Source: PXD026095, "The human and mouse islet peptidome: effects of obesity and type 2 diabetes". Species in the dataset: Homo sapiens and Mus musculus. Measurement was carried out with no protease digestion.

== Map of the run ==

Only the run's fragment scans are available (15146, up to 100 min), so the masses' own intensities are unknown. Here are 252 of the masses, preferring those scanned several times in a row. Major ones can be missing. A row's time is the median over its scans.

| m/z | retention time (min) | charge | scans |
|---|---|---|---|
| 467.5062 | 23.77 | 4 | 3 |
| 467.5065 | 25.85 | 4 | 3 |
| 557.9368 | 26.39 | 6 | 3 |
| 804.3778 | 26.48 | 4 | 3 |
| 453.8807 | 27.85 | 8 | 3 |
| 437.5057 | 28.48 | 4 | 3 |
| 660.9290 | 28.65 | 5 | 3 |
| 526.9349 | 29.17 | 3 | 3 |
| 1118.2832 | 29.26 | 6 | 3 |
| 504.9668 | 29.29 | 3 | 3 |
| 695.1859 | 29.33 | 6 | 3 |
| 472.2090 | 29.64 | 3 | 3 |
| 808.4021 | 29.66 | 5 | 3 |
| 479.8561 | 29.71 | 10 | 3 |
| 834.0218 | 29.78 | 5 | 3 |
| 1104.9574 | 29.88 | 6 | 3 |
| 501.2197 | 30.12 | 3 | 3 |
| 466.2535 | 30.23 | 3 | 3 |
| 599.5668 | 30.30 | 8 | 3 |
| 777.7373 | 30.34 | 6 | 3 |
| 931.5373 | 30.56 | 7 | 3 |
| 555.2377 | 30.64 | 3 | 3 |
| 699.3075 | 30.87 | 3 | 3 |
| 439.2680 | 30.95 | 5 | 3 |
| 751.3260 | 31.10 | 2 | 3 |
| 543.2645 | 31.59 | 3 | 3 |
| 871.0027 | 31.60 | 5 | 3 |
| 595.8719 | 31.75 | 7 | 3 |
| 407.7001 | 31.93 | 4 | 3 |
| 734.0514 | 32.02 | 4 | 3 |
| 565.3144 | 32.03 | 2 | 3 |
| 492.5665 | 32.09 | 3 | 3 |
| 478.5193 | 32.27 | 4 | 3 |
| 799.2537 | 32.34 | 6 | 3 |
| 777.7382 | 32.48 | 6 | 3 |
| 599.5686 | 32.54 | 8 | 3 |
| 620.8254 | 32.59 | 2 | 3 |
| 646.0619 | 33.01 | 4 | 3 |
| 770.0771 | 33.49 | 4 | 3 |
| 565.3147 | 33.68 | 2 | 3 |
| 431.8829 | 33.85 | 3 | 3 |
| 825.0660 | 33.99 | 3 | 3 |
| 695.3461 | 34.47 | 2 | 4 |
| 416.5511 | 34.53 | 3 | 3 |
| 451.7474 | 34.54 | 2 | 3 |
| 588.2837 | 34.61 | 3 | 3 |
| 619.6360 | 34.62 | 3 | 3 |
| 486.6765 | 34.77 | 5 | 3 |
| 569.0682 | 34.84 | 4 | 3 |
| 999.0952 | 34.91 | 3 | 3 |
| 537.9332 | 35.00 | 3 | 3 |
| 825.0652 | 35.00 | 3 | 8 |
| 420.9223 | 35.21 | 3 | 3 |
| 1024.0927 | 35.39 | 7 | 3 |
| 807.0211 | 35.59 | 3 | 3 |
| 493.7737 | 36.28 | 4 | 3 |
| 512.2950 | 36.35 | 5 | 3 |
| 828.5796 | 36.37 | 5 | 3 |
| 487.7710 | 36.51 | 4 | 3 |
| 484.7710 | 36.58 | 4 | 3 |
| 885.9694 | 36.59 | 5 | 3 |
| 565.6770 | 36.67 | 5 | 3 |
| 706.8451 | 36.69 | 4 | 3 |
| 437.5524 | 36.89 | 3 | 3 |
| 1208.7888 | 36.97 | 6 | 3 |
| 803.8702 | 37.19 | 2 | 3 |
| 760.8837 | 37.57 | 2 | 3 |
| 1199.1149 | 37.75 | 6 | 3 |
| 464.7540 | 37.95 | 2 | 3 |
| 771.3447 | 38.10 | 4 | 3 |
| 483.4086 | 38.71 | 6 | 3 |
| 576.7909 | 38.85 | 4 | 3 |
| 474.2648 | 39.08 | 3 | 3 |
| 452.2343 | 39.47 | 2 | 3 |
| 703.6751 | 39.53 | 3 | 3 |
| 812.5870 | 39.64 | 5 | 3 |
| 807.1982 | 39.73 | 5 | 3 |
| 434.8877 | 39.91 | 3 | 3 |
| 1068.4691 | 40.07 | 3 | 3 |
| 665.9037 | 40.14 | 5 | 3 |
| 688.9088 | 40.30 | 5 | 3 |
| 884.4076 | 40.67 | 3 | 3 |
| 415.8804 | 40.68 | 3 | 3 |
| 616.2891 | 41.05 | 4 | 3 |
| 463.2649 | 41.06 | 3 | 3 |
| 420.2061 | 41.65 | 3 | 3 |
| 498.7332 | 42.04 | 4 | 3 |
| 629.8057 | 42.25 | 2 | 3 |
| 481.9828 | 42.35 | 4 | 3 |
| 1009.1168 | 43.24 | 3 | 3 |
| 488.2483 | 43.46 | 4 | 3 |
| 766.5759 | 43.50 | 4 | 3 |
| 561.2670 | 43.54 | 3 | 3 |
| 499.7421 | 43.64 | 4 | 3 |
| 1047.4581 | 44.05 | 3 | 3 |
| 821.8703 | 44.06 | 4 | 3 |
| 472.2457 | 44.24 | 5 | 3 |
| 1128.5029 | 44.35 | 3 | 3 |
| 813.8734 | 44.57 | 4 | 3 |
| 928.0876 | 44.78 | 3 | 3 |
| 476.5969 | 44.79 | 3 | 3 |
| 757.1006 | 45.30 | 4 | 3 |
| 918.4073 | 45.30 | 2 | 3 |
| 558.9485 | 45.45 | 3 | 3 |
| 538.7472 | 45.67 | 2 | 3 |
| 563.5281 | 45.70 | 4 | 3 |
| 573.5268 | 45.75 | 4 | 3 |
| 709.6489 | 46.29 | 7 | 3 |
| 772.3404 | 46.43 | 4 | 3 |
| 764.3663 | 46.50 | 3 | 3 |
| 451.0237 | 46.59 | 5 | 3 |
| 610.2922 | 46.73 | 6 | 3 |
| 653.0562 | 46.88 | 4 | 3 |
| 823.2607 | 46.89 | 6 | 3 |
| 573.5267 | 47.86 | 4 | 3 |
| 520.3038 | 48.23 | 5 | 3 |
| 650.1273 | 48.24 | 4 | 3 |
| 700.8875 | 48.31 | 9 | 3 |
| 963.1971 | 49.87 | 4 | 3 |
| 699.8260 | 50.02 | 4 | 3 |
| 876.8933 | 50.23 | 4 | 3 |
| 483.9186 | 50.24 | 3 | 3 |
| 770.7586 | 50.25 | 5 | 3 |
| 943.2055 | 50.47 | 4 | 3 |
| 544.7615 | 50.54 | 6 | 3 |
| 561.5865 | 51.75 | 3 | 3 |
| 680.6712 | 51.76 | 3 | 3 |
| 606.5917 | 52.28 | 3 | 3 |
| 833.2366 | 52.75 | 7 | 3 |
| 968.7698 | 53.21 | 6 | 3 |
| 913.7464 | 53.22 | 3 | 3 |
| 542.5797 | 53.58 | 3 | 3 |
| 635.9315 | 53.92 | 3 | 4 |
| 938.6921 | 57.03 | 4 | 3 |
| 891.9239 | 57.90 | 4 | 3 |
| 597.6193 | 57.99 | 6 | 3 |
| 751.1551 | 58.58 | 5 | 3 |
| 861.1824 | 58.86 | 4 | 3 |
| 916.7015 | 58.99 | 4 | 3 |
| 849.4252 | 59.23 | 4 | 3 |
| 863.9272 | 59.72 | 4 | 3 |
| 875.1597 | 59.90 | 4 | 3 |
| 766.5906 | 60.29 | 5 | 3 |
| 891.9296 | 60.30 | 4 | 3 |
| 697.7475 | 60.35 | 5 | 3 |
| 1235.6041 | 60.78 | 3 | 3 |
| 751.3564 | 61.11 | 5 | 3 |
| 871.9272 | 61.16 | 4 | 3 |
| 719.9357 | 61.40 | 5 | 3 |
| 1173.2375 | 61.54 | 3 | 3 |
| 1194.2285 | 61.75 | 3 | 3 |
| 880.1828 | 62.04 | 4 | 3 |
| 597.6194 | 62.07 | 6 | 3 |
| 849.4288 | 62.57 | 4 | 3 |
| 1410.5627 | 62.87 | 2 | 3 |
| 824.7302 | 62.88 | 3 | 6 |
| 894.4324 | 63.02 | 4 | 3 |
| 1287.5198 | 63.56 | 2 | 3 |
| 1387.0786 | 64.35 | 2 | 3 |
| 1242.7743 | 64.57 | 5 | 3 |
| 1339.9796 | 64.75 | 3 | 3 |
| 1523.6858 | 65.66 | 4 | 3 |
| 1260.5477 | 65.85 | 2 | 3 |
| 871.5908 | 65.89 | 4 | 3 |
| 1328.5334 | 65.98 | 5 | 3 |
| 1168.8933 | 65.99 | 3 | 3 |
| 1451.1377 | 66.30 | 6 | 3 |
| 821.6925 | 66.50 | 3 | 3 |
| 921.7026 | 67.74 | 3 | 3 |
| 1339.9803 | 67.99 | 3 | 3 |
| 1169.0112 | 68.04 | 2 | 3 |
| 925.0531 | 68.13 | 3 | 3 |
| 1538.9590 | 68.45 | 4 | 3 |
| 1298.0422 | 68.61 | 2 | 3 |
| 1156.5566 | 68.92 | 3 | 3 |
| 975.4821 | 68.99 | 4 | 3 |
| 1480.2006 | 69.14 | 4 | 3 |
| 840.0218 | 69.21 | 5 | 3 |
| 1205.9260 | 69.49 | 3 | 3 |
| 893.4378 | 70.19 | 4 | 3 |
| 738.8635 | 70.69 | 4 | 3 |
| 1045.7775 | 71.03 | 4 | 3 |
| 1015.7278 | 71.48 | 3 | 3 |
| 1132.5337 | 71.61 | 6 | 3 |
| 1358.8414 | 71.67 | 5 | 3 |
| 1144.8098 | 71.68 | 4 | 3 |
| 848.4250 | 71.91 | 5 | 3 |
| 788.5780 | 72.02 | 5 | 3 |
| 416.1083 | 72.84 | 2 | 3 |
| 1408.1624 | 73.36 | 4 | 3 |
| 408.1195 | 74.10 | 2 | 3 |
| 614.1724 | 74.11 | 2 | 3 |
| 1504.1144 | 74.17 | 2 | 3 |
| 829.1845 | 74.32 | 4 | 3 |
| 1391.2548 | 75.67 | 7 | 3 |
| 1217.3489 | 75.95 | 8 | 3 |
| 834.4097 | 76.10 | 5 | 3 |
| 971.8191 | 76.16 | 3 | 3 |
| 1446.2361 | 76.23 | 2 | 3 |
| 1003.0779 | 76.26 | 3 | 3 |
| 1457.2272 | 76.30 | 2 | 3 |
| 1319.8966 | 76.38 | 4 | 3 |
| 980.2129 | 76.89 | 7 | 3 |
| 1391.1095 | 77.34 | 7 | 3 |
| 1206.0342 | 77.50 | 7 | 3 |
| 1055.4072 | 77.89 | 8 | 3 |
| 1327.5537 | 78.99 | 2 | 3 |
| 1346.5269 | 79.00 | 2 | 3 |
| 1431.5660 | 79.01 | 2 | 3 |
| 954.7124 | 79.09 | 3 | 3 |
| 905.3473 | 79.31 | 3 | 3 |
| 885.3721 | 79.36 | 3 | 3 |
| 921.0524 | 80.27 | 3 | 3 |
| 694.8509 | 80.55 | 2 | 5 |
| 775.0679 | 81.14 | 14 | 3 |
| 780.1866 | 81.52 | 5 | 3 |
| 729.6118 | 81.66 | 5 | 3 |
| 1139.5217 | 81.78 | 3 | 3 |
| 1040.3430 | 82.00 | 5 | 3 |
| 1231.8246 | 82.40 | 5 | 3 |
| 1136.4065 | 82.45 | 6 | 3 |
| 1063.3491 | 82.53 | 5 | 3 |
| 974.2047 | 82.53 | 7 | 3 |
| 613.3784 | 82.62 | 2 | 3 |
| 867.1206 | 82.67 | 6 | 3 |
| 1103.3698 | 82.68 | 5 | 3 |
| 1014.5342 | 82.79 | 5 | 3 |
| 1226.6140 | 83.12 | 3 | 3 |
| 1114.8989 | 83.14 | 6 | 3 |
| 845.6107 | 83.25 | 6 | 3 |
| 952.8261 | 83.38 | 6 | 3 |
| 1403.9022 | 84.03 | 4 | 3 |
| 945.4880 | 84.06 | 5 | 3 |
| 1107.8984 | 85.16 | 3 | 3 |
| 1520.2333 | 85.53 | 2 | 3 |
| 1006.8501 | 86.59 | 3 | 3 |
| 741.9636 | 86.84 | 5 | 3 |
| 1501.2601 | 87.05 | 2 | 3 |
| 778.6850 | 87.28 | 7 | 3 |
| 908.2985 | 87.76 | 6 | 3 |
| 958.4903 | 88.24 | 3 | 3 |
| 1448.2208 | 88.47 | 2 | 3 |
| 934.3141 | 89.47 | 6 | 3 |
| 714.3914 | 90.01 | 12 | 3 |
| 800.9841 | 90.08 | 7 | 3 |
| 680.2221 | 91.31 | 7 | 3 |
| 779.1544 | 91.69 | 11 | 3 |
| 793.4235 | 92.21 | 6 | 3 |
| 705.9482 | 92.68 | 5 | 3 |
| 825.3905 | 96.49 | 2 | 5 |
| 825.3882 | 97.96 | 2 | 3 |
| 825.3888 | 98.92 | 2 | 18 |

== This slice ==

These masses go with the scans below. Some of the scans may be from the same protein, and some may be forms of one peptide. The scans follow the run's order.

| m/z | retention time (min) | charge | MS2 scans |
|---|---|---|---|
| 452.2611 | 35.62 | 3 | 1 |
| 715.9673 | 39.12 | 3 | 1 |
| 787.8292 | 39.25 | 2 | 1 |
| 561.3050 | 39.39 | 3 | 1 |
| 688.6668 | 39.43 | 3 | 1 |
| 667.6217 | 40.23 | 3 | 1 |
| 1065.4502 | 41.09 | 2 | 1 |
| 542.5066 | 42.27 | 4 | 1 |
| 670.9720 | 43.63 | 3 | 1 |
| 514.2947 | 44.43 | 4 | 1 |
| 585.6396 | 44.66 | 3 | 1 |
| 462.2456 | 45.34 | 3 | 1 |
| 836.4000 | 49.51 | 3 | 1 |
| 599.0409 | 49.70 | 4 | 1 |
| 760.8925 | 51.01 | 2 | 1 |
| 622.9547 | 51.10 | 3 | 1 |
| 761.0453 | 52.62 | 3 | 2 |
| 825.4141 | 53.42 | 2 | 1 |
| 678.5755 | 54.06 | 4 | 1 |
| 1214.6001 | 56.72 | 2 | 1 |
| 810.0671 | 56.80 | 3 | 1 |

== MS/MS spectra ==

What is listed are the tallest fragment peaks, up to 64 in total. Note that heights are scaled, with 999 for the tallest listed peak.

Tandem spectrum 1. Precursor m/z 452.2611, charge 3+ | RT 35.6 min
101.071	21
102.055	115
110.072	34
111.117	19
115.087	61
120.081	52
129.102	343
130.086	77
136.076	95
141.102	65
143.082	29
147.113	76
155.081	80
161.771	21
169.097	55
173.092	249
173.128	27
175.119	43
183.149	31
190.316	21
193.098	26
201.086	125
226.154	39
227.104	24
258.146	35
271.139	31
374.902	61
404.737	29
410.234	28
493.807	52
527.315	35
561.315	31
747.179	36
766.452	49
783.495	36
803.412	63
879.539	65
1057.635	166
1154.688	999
Ions assigned: 147.113 -> y1, 493.807 -> y8^2, 1057.635 -> y9, 1154.688 -> y10, 201.086 -> b2, 129.102 -> y1-18, 130.086 -> y1-17, 258.146 -> y2-18, 173.092 -> a2, 141.102 -> internal-PA-28, 169.097 -> internal-PA, 227.104 -> internal-EP, 101.071 -> Imm-Q, 102.055 -> Imm-E
Leading candidate: AEPAVQRTLLEK (0.90)

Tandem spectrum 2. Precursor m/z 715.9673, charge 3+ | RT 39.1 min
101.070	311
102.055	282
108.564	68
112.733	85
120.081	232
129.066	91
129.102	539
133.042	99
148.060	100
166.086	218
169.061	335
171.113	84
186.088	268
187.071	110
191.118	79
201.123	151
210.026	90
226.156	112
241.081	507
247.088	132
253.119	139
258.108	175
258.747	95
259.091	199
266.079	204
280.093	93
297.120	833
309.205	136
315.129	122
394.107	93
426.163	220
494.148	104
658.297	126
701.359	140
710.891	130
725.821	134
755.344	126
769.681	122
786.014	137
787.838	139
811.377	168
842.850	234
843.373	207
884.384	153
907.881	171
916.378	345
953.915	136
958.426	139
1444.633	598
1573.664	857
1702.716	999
Ions assigned: 166.086 -> y1, 253.119 -> y2, 658.297 -> y11^2, 1444.633 -> y12, 1573.664 -> y13, 1702.716 -> y14, 916.378 -> y15^2, 187.071 -> b2, 315.129 -> b3, 842.850 -> y14-18^2, 884.384 -> y15-64^2, 907.881 -> y15-17^2, 169.061 -> b2-18, 297.120 -> b3-18, 426.163 -> b4-18, 102.055 -> a1, 186.088 -> internal-GQ, 201.123 -> internal-LS, 241.081 -> internal-EE-18, 258.108 -> internal-QE, 259.091 -> internal-EE, 101.070 -> Imm-Q, 120.081 -> Imm-F
Leading candidate: EGQEEEEDNRDSSM(ox)KLSF (0.90)

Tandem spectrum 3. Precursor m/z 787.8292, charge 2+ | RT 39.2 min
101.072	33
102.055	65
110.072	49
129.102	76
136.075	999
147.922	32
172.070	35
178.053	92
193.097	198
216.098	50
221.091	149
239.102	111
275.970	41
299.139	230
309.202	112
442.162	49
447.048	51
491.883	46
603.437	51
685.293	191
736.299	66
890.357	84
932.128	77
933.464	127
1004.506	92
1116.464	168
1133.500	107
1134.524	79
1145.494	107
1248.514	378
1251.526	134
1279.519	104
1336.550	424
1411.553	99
Ions assigned: 239.102 -> y2, 736.299 -> y7, 890.357 -> y9, 1133.500 -> y11, 1248.514 -> y12, 442.162 -> b3, 685.293 -> b5, 1116.464 -> b10, 1279.519 -> b11, 1336.550 -> b12, 221.091 -> y2-18, 299.139 -> a2, 136.075 -> Imm-Y
Leading candidate: YYDSRPGGYGYGYG (0.99)

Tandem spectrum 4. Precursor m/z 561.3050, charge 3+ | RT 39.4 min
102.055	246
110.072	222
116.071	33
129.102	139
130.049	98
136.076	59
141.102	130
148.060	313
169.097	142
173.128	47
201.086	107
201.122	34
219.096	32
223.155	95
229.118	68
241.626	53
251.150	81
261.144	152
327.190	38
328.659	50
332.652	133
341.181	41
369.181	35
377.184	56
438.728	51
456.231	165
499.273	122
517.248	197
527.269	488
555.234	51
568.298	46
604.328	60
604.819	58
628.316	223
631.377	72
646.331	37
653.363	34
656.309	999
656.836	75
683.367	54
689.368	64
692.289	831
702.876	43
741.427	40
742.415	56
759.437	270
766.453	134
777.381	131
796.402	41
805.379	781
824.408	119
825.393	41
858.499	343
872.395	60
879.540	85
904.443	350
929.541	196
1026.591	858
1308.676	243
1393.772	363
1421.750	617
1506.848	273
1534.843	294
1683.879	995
Ions assigned: 148.060 -> y1, 261.144 -> y2, 631.377 -> y5, 759.437 -> y6, 858.499 -> y7, 929.541 -> y8, 1026.591 -> y9, 456.231 -> b4, 527.269 -> b5, 656.309 -> b6, 328.659 -> b6^2, 377.184 -> b7^2, 824.408 -> b8, 1308.676 -> b12, 1421.750 -> b13, 1534.843 -> b14, 130.049 -> y1-18, 741.427 -> y6-18, 742.415 -> y6-17, 646.331 -> b12-17^2, 702.876 -> b13-17^2, 499.273 -> a5, 628.316 -> a6, 796.402 -> a8, 1393.772 -> a13, 1506.848 -> a14, 141.102 -> internal-PA-28, 169.097 -> internal-PA, 201.086 -> internal-AE, 102.055 -> Imm-E
Leading candidate: RNANAEPAVQRTLLE (0.99)

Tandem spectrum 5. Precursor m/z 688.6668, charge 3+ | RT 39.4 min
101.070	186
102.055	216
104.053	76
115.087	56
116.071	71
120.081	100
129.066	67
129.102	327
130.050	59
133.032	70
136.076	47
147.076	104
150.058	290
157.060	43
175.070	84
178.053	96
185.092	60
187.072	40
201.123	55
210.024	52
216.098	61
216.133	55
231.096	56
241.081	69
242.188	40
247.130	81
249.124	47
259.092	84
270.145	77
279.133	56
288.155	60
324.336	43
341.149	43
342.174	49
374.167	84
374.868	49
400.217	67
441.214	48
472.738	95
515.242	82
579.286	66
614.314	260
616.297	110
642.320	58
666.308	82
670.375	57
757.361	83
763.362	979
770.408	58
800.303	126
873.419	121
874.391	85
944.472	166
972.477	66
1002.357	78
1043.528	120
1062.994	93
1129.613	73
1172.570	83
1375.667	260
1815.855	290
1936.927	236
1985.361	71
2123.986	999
Ions assigned: 150.058 -> y1, 249.124 -> y2, 579.286 -> y5, 666.308 -> y6, 763.362 -> y7, 175.070 -> b2, 374.167 -> b4, 616.297 -> b6, 873.419 -> b8, 944.472 -> b9, 472.738 -> b9^2, 1043.528 -> b10, 1172.570 -> b11, 1815.855 -> b17, 874.391 -> y8-18, 157.060 -> b2-18, 642.320 -> b12-18^2, 147.076 -> a2, 400.217 -> internal-PSSK, 515.242 -> internal-PSSKD, 614.314 -> internal-PSSKDV, 101.070 -> Imm-Q, 102.055 -> Imm-E, 104.053 -> Imm-M
Leading candidate: SSQAELKEAVEEPSSKDVM (0.99)

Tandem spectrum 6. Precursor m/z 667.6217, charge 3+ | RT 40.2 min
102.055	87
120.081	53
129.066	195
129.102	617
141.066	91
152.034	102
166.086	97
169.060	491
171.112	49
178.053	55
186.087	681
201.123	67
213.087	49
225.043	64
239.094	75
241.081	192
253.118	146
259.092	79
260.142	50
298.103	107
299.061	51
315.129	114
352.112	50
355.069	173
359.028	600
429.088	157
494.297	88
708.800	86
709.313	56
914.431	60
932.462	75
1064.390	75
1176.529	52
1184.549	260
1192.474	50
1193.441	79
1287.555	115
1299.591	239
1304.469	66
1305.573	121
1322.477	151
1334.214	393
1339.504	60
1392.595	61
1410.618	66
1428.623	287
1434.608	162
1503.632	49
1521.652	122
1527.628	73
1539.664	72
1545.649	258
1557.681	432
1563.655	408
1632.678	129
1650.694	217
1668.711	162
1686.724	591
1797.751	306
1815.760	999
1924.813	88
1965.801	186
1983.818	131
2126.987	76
Relative to scan 2, this peptide measures about 145.04 Da lighter. The peaks in common include that scan's y1 and y2. Moved by the same mass: scan 2's y12 to 1299.591 (y11 here), y14 to 1557.681 (y13 here).
Ions assigned: 166.086 -> y1, 253.118 -> y2, 494.297 -> y4, 914.431 -> y8, 1299.591 -> y11, 1557.681 -> y13, 1686.724 -> y14, 1815.760 -> y15, 186.087 -> b2, 315.129 -> b3, 1410.618 -> y12-18, 1539.664 -> y13-18, 1668.711 -> y14-18, 1797.751 -> y15-18, 169.060 -> b2-17, 298.103 -> b3-17, 201.123 -> internal-LS, 241.081 -> internal-EE-18, 259.092 -> internal-EE, 260.142 -> internal-MK, 102.055 -> Imm-E, 120.081 -> Imm-F
Leading candidate: GQEEEEDNRDSSMKLSF (0.99)

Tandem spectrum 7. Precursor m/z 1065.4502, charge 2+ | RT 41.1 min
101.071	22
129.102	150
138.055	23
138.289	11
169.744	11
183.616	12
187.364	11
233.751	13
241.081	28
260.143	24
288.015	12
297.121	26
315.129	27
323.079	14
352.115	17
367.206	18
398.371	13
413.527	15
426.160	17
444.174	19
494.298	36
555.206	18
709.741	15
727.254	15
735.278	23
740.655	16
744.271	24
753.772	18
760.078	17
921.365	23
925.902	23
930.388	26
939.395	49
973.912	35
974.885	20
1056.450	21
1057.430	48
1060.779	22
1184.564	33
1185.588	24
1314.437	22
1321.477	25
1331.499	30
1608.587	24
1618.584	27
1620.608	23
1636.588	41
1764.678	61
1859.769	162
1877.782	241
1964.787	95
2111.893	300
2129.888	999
Relative to scan 6, this peptide measures about 129.04 Da heavier. Shared peaks include scan 6's y4. Shifted by that mass: that scan's b2 to 315.129 (b3 here), b3 to 444.174 (b4 here).
Ions assigned: 494.298 -> y4, 1184.564 -> y10, 315.129 -> b3, 444.174 -> b4, 1331.499 -> b11, 1636.588 -> b14, 1764.678 -> b15, 1877.782 -> b16, 939.395 -> b16^2, 1964.787 -> b17, 297.121 -> b3-18, 426.160 -> b4-18, 555.206 -> b5-18, 744.271 -> b13-18^2, 1618.584 -> b14-18, 1859.769 -> b16-18, 930.388 -> b16-18^2, 973.912 -> b17-18^2, 1056.450 -> prec-18^2, 2129.888 -> prec, 101.071 -> Imm-Q
Leading candidate: EGQEEEEDNRDSSMKLSF (0.90)

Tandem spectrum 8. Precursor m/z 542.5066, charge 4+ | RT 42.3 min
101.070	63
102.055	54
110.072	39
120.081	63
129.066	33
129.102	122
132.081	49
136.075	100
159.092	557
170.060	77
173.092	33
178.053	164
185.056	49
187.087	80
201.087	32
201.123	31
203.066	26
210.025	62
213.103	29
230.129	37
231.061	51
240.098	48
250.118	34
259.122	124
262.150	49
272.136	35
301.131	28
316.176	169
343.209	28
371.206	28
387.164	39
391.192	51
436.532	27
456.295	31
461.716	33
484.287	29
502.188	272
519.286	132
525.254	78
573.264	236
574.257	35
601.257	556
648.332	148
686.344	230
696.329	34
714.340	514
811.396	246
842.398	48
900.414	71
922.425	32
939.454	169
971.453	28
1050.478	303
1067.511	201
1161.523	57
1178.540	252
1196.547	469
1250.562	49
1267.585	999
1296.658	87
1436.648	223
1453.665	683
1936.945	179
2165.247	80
Ions assigned: 262.150 -> y2, 391.192 -> y3, 519.286 -> y4, 648.332 -> y5, 811.396 -> y6, 939.454 -> y7, 1067.511 -> y8, 1196.547 -> y9, 1267.585 -> y10, 1453.665 -> y11, 1936.945 -> y15, 231.061 -> b2, 502.188 -> b4, 601.257 -> b5, 301.131 -> b5^2, 714.340 -> b6, 900.414 -> b7, 971.453 -> b8, 922.425 -> y7-17, 461.716 -> y7-17^2, 1050.478 -> y8-17, 525.254 -> y8-18^2, 1178.540 -> y9-18, 1250.562 -> y10-17, 1436.648 -> y11-17, 696.329 -> b6-18, 203.066 -> a2, 573.264 -> a5, 686.344 -> a6, 173.092 -> internal-AE-28, 201.087 -> internal-AE, 272.136 -> internal-DR, 371.206 -> internal-IWA, 387.164 -> internal-DDR, 484.287 -> internal-DRVI, 101.070 -> Imm-Q, 102.055 -> Imm-E, 136.075 -> Imm-Y, 159.092 -> Imm-W
Leading candidate: DDDRVIWAEQQYEKERS (0.99)

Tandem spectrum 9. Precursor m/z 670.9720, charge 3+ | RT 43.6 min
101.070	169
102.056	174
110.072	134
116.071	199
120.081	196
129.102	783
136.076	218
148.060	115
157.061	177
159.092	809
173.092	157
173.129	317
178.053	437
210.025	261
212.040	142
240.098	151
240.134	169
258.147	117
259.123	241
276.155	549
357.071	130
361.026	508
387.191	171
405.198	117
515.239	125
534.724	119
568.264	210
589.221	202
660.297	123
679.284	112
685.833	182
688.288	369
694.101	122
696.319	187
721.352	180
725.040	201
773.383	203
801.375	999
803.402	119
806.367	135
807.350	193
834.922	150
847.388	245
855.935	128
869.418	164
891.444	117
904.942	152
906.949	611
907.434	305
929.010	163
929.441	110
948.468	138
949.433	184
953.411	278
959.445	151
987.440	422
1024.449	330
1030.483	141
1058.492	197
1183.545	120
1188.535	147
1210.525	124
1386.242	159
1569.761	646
Ions assigned: 148.060 -> y1, 276.155 -> y2, 405.198 -> y3, 568.264 -> y4, 696.319 -> y5, 953.411 -> y7, 1024.449 -> y8, 1210.525 -> y9, 589.221 -> b5, 688.288 -> b6, 801.375 -> b7, 987.440 -> b8, 1058.492 -> b9, 258.147 -> y2-18, 387.191 -> y3-18, 679.284 -> y5-17, 806.367 -> y6-18, 807.350 -> y6-17, 660.297 -> a6, 773.383 -> a7, 101.070 -> Imm-Q, 102.056 -> Imm-E, 136.076 -> Imm-Y, 159.092 -> Imm-W
Leading candidate: SDDDRVIWAEQQYEKE (0.99)

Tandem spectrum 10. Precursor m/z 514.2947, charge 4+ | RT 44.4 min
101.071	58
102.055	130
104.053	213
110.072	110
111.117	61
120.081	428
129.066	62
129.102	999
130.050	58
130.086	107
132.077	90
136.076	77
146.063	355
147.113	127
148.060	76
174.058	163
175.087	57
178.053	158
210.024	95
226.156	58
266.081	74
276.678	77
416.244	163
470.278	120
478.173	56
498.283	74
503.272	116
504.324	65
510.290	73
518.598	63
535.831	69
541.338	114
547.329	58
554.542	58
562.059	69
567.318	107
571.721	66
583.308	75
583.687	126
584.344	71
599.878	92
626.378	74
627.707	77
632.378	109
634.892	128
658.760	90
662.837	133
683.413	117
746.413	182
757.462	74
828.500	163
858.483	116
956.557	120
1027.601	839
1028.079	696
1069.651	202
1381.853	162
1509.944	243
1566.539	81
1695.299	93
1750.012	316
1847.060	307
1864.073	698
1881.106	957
Ions assigned: 147.113 -> y1, 757.462 -> y7, 828.500 -> y8, 956.557 -> y9, 1069.651 -> y10, 634.892 -> y12^2, 1381.853 -> y13, 1509.944 -> y14, 1881.106 -> y17, 627.707 -> y17^3, 174.058 -> b1, 129.102 -> y1-18, 130.086 -> y1-17, 470.278 -> y9-17^2, 626.378 -> y12-17^2, 1750.012 -> y16-17, 1864.073 -> y17-17, 146.063 -> a1, 101.071 -> Imm-Q, 102.055 -> Imm-E, 104.053 -> Imm-M
Leading candidate: (ac)-MNQEKLAKLQAQVRIGGK (0.99)

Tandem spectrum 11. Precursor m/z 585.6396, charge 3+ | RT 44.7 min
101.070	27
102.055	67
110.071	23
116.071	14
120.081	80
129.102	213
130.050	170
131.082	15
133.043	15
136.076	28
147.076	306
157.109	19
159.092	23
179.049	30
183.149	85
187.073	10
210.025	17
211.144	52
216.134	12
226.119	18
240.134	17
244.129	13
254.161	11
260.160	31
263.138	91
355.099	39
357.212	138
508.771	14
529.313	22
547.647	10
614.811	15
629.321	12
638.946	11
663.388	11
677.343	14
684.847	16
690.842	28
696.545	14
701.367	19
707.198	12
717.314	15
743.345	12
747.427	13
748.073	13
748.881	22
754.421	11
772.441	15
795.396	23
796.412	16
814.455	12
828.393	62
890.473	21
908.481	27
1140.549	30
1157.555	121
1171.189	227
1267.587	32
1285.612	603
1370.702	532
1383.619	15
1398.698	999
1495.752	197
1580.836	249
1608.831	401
Ions assigned: 147.076 -> y1, 260.160 -> y2, 357.212 -> y3, 254.161 -> b2, 828.393 -> b7, 1157.555 -> b10, 1285.612 -> b12, 1398.698 -> b13, 1495.752 -> b14, 1608.831 -> b15, 130.050 -> y1-17, 690.842 -> b13-18^2, 796.412 -> b15-17^2, 1370.702 -> a13, 1580.836 -> a15, 183.149 -> internal-LP-28, 211.144 -> internal-LP, 101.070 -> Imm-Q, 102.055 -> Imm-E
Leading candidate: RPSSREDSLEAGLPLQ (0.99)

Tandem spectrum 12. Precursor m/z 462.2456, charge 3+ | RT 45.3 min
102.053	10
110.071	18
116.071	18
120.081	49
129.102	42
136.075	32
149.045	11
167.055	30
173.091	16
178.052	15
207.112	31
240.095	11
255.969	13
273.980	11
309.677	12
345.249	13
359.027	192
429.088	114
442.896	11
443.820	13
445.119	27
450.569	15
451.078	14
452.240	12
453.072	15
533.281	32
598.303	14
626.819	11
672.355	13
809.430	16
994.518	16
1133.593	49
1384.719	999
Ions assigned: 116.071 -> y1, 173.091 -> y2, 533.281 -> y5, 994.518 -> y9, 309.677 -> b5^2, 1133.593 -> y10-17, 672.355 -> b6-17, 598.303 -> b10-17^2, 626.819 -> b11-17^2, 207.112 -> a2, 1384.719 -> prec, 120.081 -> Imm-F, 136.075 -> Imm-Y
Leading candidate: SFRARAYGFRGP (0.90)

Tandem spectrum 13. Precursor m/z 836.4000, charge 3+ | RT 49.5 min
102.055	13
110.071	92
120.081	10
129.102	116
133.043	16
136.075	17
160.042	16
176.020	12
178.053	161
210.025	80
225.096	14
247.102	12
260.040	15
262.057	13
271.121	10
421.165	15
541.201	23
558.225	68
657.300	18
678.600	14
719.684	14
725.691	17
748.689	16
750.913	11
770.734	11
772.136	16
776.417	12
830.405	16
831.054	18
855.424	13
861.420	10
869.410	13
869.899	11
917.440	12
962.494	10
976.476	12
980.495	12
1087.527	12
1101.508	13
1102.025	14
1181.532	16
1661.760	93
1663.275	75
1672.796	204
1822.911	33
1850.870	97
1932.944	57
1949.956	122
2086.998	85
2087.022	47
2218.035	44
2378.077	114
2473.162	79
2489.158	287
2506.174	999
Ions assigned: 247.102 -> y2, 421.165 -> y4, 558.225 -> y5, 657.300 -> y6, 917.440 -> y8, 1932.944 -> y17, 869.410 -> b15^2, 1850.870 -> b16, 1949.956 -> b17, 2087.022 -> b18, 1087.527 -> b19^2, 541.201 -> y5-17, 2086.998 -> y19-18, 1101.508 -> y20-17^2, 1181.532 -> y21-17^2, 271.121 -> b2-18, 830.405 -> prec-18^3, 110.071 -> Imm-H, 120.081 -> Imm-F, 133.043 -> Imm-C(cam)
Leading candidate: KC(cam)NTATC(cam)ATQRLANFLVHSSNN (0.90)

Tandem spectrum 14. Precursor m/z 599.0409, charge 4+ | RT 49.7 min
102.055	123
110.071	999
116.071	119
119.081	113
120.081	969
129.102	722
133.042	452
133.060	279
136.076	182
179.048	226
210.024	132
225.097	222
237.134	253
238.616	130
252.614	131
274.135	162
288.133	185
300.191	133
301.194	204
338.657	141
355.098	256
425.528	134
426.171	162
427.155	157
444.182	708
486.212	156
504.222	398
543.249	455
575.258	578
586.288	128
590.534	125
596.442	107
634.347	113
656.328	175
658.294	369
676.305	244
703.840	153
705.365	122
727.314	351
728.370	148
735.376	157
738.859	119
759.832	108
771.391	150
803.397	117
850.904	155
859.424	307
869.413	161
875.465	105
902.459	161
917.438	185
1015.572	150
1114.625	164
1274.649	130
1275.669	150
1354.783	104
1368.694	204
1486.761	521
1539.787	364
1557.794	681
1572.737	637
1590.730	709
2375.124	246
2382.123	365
Against scan 13, the neutral mass is about 114.04 Da lighter. Recurring here: scan 13's b15^2. Moved by the same mass: scan 13's y2 to 133.060 (y1 here), y5 to 444.182 (y4 here), y6 to 543.249 (y5 here), y8 to 803.397 (y7 here).
Ions assigned: 133.060 -> y1, 444.182 -> y4, 543.249 -> y5, 656.328 -> y6, 803.397 -> y7, 917.438 -> y8, 1486.761 -> y13, 1557.794 -> y14, 859.424 -> y15^2, 504.222 -> b4, 252.614 -> b4^2, 575.258 -> b5, 288.133 -> b5^2, 676.305 -> b6, 338.657 -> b6^2, 738.859 -> b13^2, 1590.730 -> b14, 869.413 -> b15^2, 426.171 -> y4-18, 427.155 -> y4-17, 1368.694 -> y12-17, 735.376 -> y13-17^2, 1539.787 -> y14-18, 850.904 -> y15-17^2, 486.212 -> b4-18, 658.294 -> b6-18, 1572.737 -> b14-18, 225.097 -> internal-HS, 237.134 -> internal-VH, 110.071 -> Imm-H, 120.081 -> Imm-F, 133.042 -> Imm-C(cam)
Leading candidate: KC(cam)NTATC(cam)ATQRLANFLVHSSN (0.99)

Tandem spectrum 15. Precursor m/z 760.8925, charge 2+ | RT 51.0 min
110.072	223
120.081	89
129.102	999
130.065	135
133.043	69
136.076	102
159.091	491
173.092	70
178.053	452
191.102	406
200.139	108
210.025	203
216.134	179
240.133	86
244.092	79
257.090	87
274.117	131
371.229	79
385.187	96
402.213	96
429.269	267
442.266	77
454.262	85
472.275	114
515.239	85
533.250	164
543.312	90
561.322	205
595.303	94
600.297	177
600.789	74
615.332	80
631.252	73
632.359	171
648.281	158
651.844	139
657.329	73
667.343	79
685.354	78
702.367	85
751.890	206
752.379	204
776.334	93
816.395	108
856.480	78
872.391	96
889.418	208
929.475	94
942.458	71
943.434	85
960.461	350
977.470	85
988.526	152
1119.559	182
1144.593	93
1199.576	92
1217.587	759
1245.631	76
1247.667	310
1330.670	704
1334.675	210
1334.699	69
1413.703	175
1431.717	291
Ions assigned: 191.102 -> y2, 561.322 -> y5, 632.359 -> y6, 988.526 -> y9, 1119.559 -> y10, 1247.667 -> y11, 1334.699 -> y12, 274.117 -> b2, 402.213 -> b3, 533.250 -> b4, 648.281 -> b5, 776.334 -> b6, 889.418 -> b7, 960.461 -> b8, 1217.587 -> b10, 1330.670 -> b11, 1431.717 -> b12, 173.092 -> y2-18, 543.312 -> y5-18, 615.332 -> y6-17, 856.480 -> y8-17, 385.187 -> b3-17, 515.239 -> b4-18, 631.252 -> b5-17, 872.391 -> b7-17, 942.458 -> b8-18, 943.434 -> b8-17, 1199.576 -> b10-18, 600.297 -> b10-18^2, 600.789 -> b10-17^2, 657.329 -> b11-17^2, 1413.703 -> b12-18, 751.890 -> prec-18^2, 752.379 -> prec-17^2, 200.139 -> internal-AK, 216.134 -> internal-SK, 244.092 -> internal-DQ, 371.229 -> internal-KEL, 442.266 -> internal-LAKE, 472.275 -> internal-KELT, 159.091 -> Imm-W
Leading candidate: WSKMDQLAKELTA (0.99)

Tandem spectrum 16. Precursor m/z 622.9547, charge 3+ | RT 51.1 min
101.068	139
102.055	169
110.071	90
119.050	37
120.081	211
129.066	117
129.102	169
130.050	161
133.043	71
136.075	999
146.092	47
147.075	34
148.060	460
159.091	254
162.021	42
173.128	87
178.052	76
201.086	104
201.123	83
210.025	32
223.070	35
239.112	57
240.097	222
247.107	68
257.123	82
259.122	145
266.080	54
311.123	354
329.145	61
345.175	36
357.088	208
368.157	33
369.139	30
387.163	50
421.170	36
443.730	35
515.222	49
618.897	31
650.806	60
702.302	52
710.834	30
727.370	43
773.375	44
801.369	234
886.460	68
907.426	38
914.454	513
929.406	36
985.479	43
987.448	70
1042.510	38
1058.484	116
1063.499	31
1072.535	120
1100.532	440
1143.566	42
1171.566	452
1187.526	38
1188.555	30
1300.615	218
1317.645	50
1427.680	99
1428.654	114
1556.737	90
Ions assigned: 148.060 -> y1, 311.123 -> y2, 201.123 -> b2, 702.302 -> b6, 801.369 -> b7, 914.454 -> b8, 1100.532 -> b9, 1171.566 -> b10, 1300.615 -> b11, 650.806 -> b11^2, 1428.654 -> b12, 1556.737 -> b13, 130.050 -> y1-18, 421.170 -> y3-18, 173.128 -> a2, 773.375 -> a7, 886.460 -> a8, 1072.535 -> a9, 201.086 -> internal-AE, 257.123 -> internal-QQ, 329.145 -> internal-AEQ, 387.163 -> internal-DDR, 515.222 -> internal-WAEQ, 102.055 -> Imm-E, 136.075 -> Imm-Y, 159.091 -> Imm-W
Leading candidate: LSDDDRVIWAEQQYE (0.99)

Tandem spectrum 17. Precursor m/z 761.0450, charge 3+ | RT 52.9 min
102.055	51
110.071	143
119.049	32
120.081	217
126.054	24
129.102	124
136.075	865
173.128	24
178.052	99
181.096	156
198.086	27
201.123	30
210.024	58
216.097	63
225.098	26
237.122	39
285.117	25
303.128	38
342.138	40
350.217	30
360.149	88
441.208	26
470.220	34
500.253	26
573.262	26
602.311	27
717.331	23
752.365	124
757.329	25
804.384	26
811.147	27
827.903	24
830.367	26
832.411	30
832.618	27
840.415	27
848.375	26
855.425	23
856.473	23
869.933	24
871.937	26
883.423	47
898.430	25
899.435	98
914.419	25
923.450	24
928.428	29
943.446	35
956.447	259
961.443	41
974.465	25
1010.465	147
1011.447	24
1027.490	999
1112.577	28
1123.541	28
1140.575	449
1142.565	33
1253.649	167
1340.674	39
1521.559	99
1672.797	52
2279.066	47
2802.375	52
Ions assigned: 181.096 -> y1, 350.217 -> b3, 752.365 -> b7, 899.435 -> b8, 956.447 -> b9, 1027.490 -> b10, 1140.575 -> b11, 1253.649 -> b12, 470.220 -> b9-17^2, 1010.465 -> b10-17, 1123.541 -> b11-17, 1112.577 -> a11, 173.128 -> internal-LS-28, 198.086 -> internal-TN-18, 201.123 -> internal-LS, 216.097 -> internal-TN, 225.098 -> internal-HS, 285.117 -> internal-STN-18, 303.128 -> internal-STN, 360.149 -> internal-GSNT, 110.071 -> Imm-H, 120.081 -> Imm-F, 136.075 -> Imm-Y
Leading candidate: LVHSSNNFGAILSSTNVGSNTY-(amid) (0.90)

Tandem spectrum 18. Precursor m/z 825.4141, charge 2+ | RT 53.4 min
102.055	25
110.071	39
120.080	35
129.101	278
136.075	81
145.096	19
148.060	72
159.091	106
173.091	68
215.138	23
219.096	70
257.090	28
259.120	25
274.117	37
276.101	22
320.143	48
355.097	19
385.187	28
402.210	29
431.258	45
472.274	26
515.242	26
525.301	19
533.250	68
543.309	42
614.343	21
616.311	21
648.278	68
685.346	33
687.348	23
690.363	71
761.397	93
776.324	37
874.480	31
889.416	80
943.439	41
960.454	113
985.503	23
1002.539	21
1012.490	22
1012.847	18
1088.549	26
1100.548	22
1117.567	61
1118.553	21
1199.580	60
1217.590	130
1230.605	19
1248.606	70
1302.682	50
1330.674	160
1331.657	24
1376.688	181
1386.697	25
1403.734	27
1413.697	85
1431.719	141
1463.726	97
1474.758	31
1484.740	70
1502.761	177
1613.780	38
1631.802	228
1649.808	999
Relative to scan 15, the neutral mass is about 129.04 Da heavier. Shared peaks include scan 15's b3, b4, b5, b7, b8, b10, b11 and b12. Shifted by that mass: scan 15's y2 to 320.143 (y3 here), y5 to 690.363 (y6 here), y6 to 761.397 (y7 here), y9 to 1117.567 (y10 here), y10 to 1248.606 (y11 here).
Ions assigned: 148.060 -> y1, 219.096 -> y2, 320.143 -> y3, 690.363 -> y6, 761.397 -> y7, 874.480 -> y8, 1002.539 -> y9, 1117.567 -> y10, 1248.606 -> y11, 1376.688 -> y12, 1463.726 -> y13, 274.117 -> b2, 402.210 -> b3, 533.250 -> b4, 648.278 -> b5, 889.416 -> b7, 960.454 -> b8, 1088.549 -> b9, 1217.590 -> b10, 1330.674 -> b11, 1431.719 -> b12, 1502.761 -> b13, 1100.548 -> y10-17, 1230.605 -> y11-18, 385.187 -> b3-17, 515.242 -> b4-18, 1199.580 -> b10-18, 1484.740 -> b13-18, 1302.682 -> a11, 1403.734 -> a12, 1474.758 -> a13, 1649.808 -> prec, 145.096 -> internal-TA-28, 173.091 -> internal-TA, 215.138 -> internal-LT, 472.274 -> internal-KELT, 102.055 -> Imm-E, 159.091 -> Imm-W
Leading candidate: WSKMDQLAKELTAE (0.99)

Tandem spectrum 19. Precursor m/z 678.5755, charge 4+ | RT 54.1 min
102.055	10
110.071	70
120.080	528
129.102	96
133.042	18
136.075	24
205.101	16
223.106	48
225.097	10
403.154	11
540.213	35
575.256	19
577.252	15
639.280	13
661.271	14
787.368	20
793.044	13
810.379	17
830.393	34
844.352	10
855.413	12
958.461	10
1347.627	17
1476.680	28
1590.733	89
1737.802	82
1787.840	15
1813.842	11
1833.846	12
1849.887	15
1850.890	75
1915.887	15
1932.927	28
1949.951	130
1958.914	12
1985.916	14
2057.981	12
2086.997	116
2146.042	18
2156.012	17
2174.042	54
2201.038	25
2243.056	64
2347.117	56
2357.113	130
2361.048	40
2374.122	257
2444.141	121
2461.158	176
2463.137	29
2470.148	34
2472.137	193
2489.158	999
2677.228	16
Against scan 13, the neutral mass is about 204.09 Da heavier. Recurring here: scan 13's b16, b17 and b18.
Ions assigned: 223.106 -> y2, 575.256 -> b5, 1476.680 -> b13, 1590.733 -> b14, 1737.802 -> b15, 1850.890 -> b16, 1949.951 -> b17, 2086.997 -> b18, 2174.042 -> b19, 2489.158 -> b22, 830.393 -> b22^3, 844.352 -> y8-17, 1833.846 -> b16-17, 1932.927 -> b17-17, 2243.056 -> b20-18, 2357.113 -> b21-18, 2472.137 -> b22-17, 2146.042 -> a19, 2461.158 -> a22, 225.097 -> internal-HS, 403.154 -> internal-SSNN, 110.071 -> Imm-H, 120.080 -> Imm-F, 133.042 -> Imm-C(cam)
Leading candidate: KC(cam)NTATC(cam)ATQRLANFLVHSSNNFG (0.90)

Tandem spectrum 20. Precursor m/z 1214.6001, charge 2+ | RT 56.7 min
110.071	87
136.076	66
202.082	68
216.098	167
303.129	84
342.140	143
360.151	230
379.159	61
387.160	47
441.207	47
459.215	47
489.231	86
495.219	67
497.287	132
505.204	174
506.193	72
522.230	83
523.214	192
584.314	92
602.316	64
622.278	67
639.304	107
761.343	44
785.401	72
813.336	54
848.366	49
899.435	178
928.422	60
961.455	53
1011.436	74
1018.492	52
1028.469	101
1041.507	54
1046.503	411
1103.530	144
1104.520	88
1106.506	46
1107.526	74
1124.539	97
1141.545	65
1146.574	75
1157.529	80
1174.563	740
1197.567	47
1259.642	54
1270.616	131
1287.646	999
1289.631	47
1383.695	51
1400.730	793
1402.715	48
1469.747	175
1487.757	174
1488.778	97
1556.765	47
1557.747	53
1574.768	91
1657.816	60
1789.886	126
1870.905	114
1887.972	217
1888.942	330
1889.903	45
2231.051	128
Against scan 17, the neutral mass is about 147.07 Da heavier. Shifted by that mass: scan 17's b3 to 497.287 (b4 here), b7 to 899.435 (b8 here), b8 to 1046.503 (b9 here), b9 to 1103.530 (b10 here), b10 to 1174.563 (b11 here).
Ions assigned: 639.304 -> y6, 1028.469 -> y10, 1141.545 -> y11, 497.287 -> b4, 584.314 -> b5, 785.401 -> b7, 899.435 -> b8, 1046.503 -> b9, 1103.530 -> b10, 1174.563 -> b11, 1287.646 -> b12, 1400.730 -> b13, 1487.757 -> b14, 1574.768 -> b15, 1789.886 -> b17, 1888.942 -> b18, 1124.539 -> b22^2, 379.159 -> y3-17, 522.230 -> y5-18, 523.214 -> y5-17, 622.278 -> y6-17, 1011.436 -> y10-17, 1157.529 -> b11-17, 1270.616 -> b12-17, 1383.695 -> b13-17, 1469.747 -> b14-18, 1556.765 -> b15-18, 1557.747 -> b15-17, 1657.816 -> b16-18, 2231.051 -> b22-17, 1146.574 -> a11, 1259.642 -> a12, 202.082 -> internal-SN, 216.098 -> internal-TN, 303.129 -> internal-STN, 360.151 -> internal-GSNT, 110.071 -> Imm-H, 136.076 -> Imm-Y
Leading candidate: FLVHSSNNFGAILSSTNVGSNTY-(amid) (0.99)

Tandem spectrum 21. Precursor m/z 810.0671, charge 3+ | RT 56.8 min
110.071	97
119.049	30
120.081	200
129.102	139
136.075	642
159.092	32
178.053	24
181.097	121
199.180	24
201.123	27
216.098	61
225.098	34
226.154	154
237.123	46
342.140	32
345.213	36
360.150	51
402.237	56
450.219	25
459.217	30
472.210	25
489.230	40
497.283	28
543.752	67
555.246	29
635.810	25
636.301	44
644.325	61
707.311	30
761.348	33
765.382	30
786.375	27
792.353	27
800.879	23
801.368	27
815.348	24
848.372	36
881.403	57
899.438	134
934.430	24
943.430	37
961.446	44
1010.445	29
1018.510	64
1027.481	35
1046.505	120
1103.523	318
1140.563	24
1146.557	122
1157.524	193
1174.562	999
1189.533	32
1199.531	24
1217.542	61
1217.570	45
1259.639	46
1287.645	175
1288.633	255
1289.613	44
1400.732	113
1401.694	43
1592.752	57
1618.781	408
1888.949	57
The same neutral mass as scan 20, at another charge and at about the same time. The peaks in common include scan 20's b4, b8, b9, b10, b11, b12, b13 and b18.
Ions assigned: 181.097 -> y1, 497.283 -> b4, 899.438 -> b8, 450.219 -> b8^2, 1046.505 -> b9, 1103.523 -> b10, 1174.562 -> b11, 1287.645 -> b12, 644.325 -> b12^2, 1400.732 -> b13, 1888.949 -> b18, 1010.445 -> y10-18, 543.752 -> b10-17^2, 1157.524 -> b11-17, 635.810 -> b12-17^2, 1018.510 -> a9, 201.123 -> internal-LS, 216.098 -> internal-TN, 225.098 -> internal-HS, 360.150 -> internal-GSNT, 110.071 -> Imm-H, 120.081 -> Imm-F, 136.075 -> Imm-Y
Leading candidate: FLVHSSNNFGAILSSTNVGSNTY-(amid) (0.90)

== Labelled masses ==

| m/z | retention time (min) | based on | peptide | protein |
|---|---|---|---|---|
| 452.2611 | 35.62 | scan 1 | AEPAVQRTLLEK | CD99 |
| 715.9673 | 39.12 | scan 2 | EGQEEEEDNRDSSM(ox)KLSF | CHGA |
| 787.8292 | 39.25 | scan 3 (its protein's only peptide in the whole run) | YYDSRPGGYGYGYG | RBM3 (rests on one peptide) |
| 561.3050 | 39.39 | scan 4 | RNANAEPAVQRTLLE | CD99 |
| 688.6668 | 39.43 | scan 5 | SSQAELKEAVEEPSSKDVM | CHGA |
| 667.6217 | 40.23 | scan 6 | GQEEEEDNRDSSMKLSF | CHGA |
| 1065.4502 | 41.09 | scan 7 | EGQEEEEDNRDSSMKLSF | CHGA |
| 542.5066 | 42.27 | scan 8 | DDDRVIWAEQQYEKERS | PCSK1 |
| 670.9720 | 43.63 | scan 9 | SDDDRVIWAEQQYEKE | PCSK1 |
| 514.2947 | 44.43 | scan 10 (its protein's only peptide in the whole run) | (ac)-MNQEKLAKLQAQVRIGGK | BTF3 (or a close relative) (rests on one peptide) |
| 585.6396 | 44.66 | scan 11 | RPSSREDSLEAGLPLQ | CHGA |
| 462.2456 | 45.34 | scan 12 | SFRARAYGFRGP | CHGA |
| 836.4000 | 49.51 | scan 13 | KC(cam)NTATC(cam)ATQRLANFLVHSSNN | IAPP |
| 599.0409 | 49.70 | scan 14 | KC(cam)NTATC(cam)ATQRLANFLVHSSN | IAPP |
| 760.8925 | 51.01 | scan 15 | WSKMDQLAKELTA | CHGA |
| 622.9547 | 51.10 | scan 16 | LSDDDRVIWAEQQYE | PCSK1 |
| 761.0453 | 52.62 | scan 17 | LVHSSNNFGAILSSTNVGSNTY-(amid) | IAPP |
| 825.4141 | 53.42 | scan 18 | WSKMDQLAKELTAE | CHGA |
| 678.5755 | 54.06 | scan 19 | KC(cam)NTATC(cam)ATQRLANFLVHSSNNFG | IAPP |
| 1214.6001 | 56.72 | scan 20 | FLVHSSNNFGAILSSTNVGSNTY-(amid) | IAPP |
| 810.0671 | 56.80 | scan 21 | FLVHSSNNFGAILSSTNVGSNTY-(amid) | IAPP |

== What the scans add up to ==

- Scans 1 and 4: 2 peptides of CD99 antigen (CD99, P14209, Homo sapiens). These scans cover residues 170-185 of its 185 residues.
- Scans 2, 5, 6, 7, 11, 12, 15 and 18: 7 peptides of Chromogranin-A (CHGA, P10645, Homo sapiens). These scans cover residues 112-130, 342-355, 359-386 and 395-410 of its 457 residues.
- Scans 8, 9 and 16: 3 peptides of Neuroendocrine convertase 1 (PCSK1, P29120, Homo sapiens). These scans cover residues 90-108 of its 753 residues.
- Scans 13, 14, 17, 19, 20 and 21: 5 peptides of Islet amyloid polypeptide (IAPP, P10997, Homo sapiens). These scans cover residues 34-70 of its 89 residues.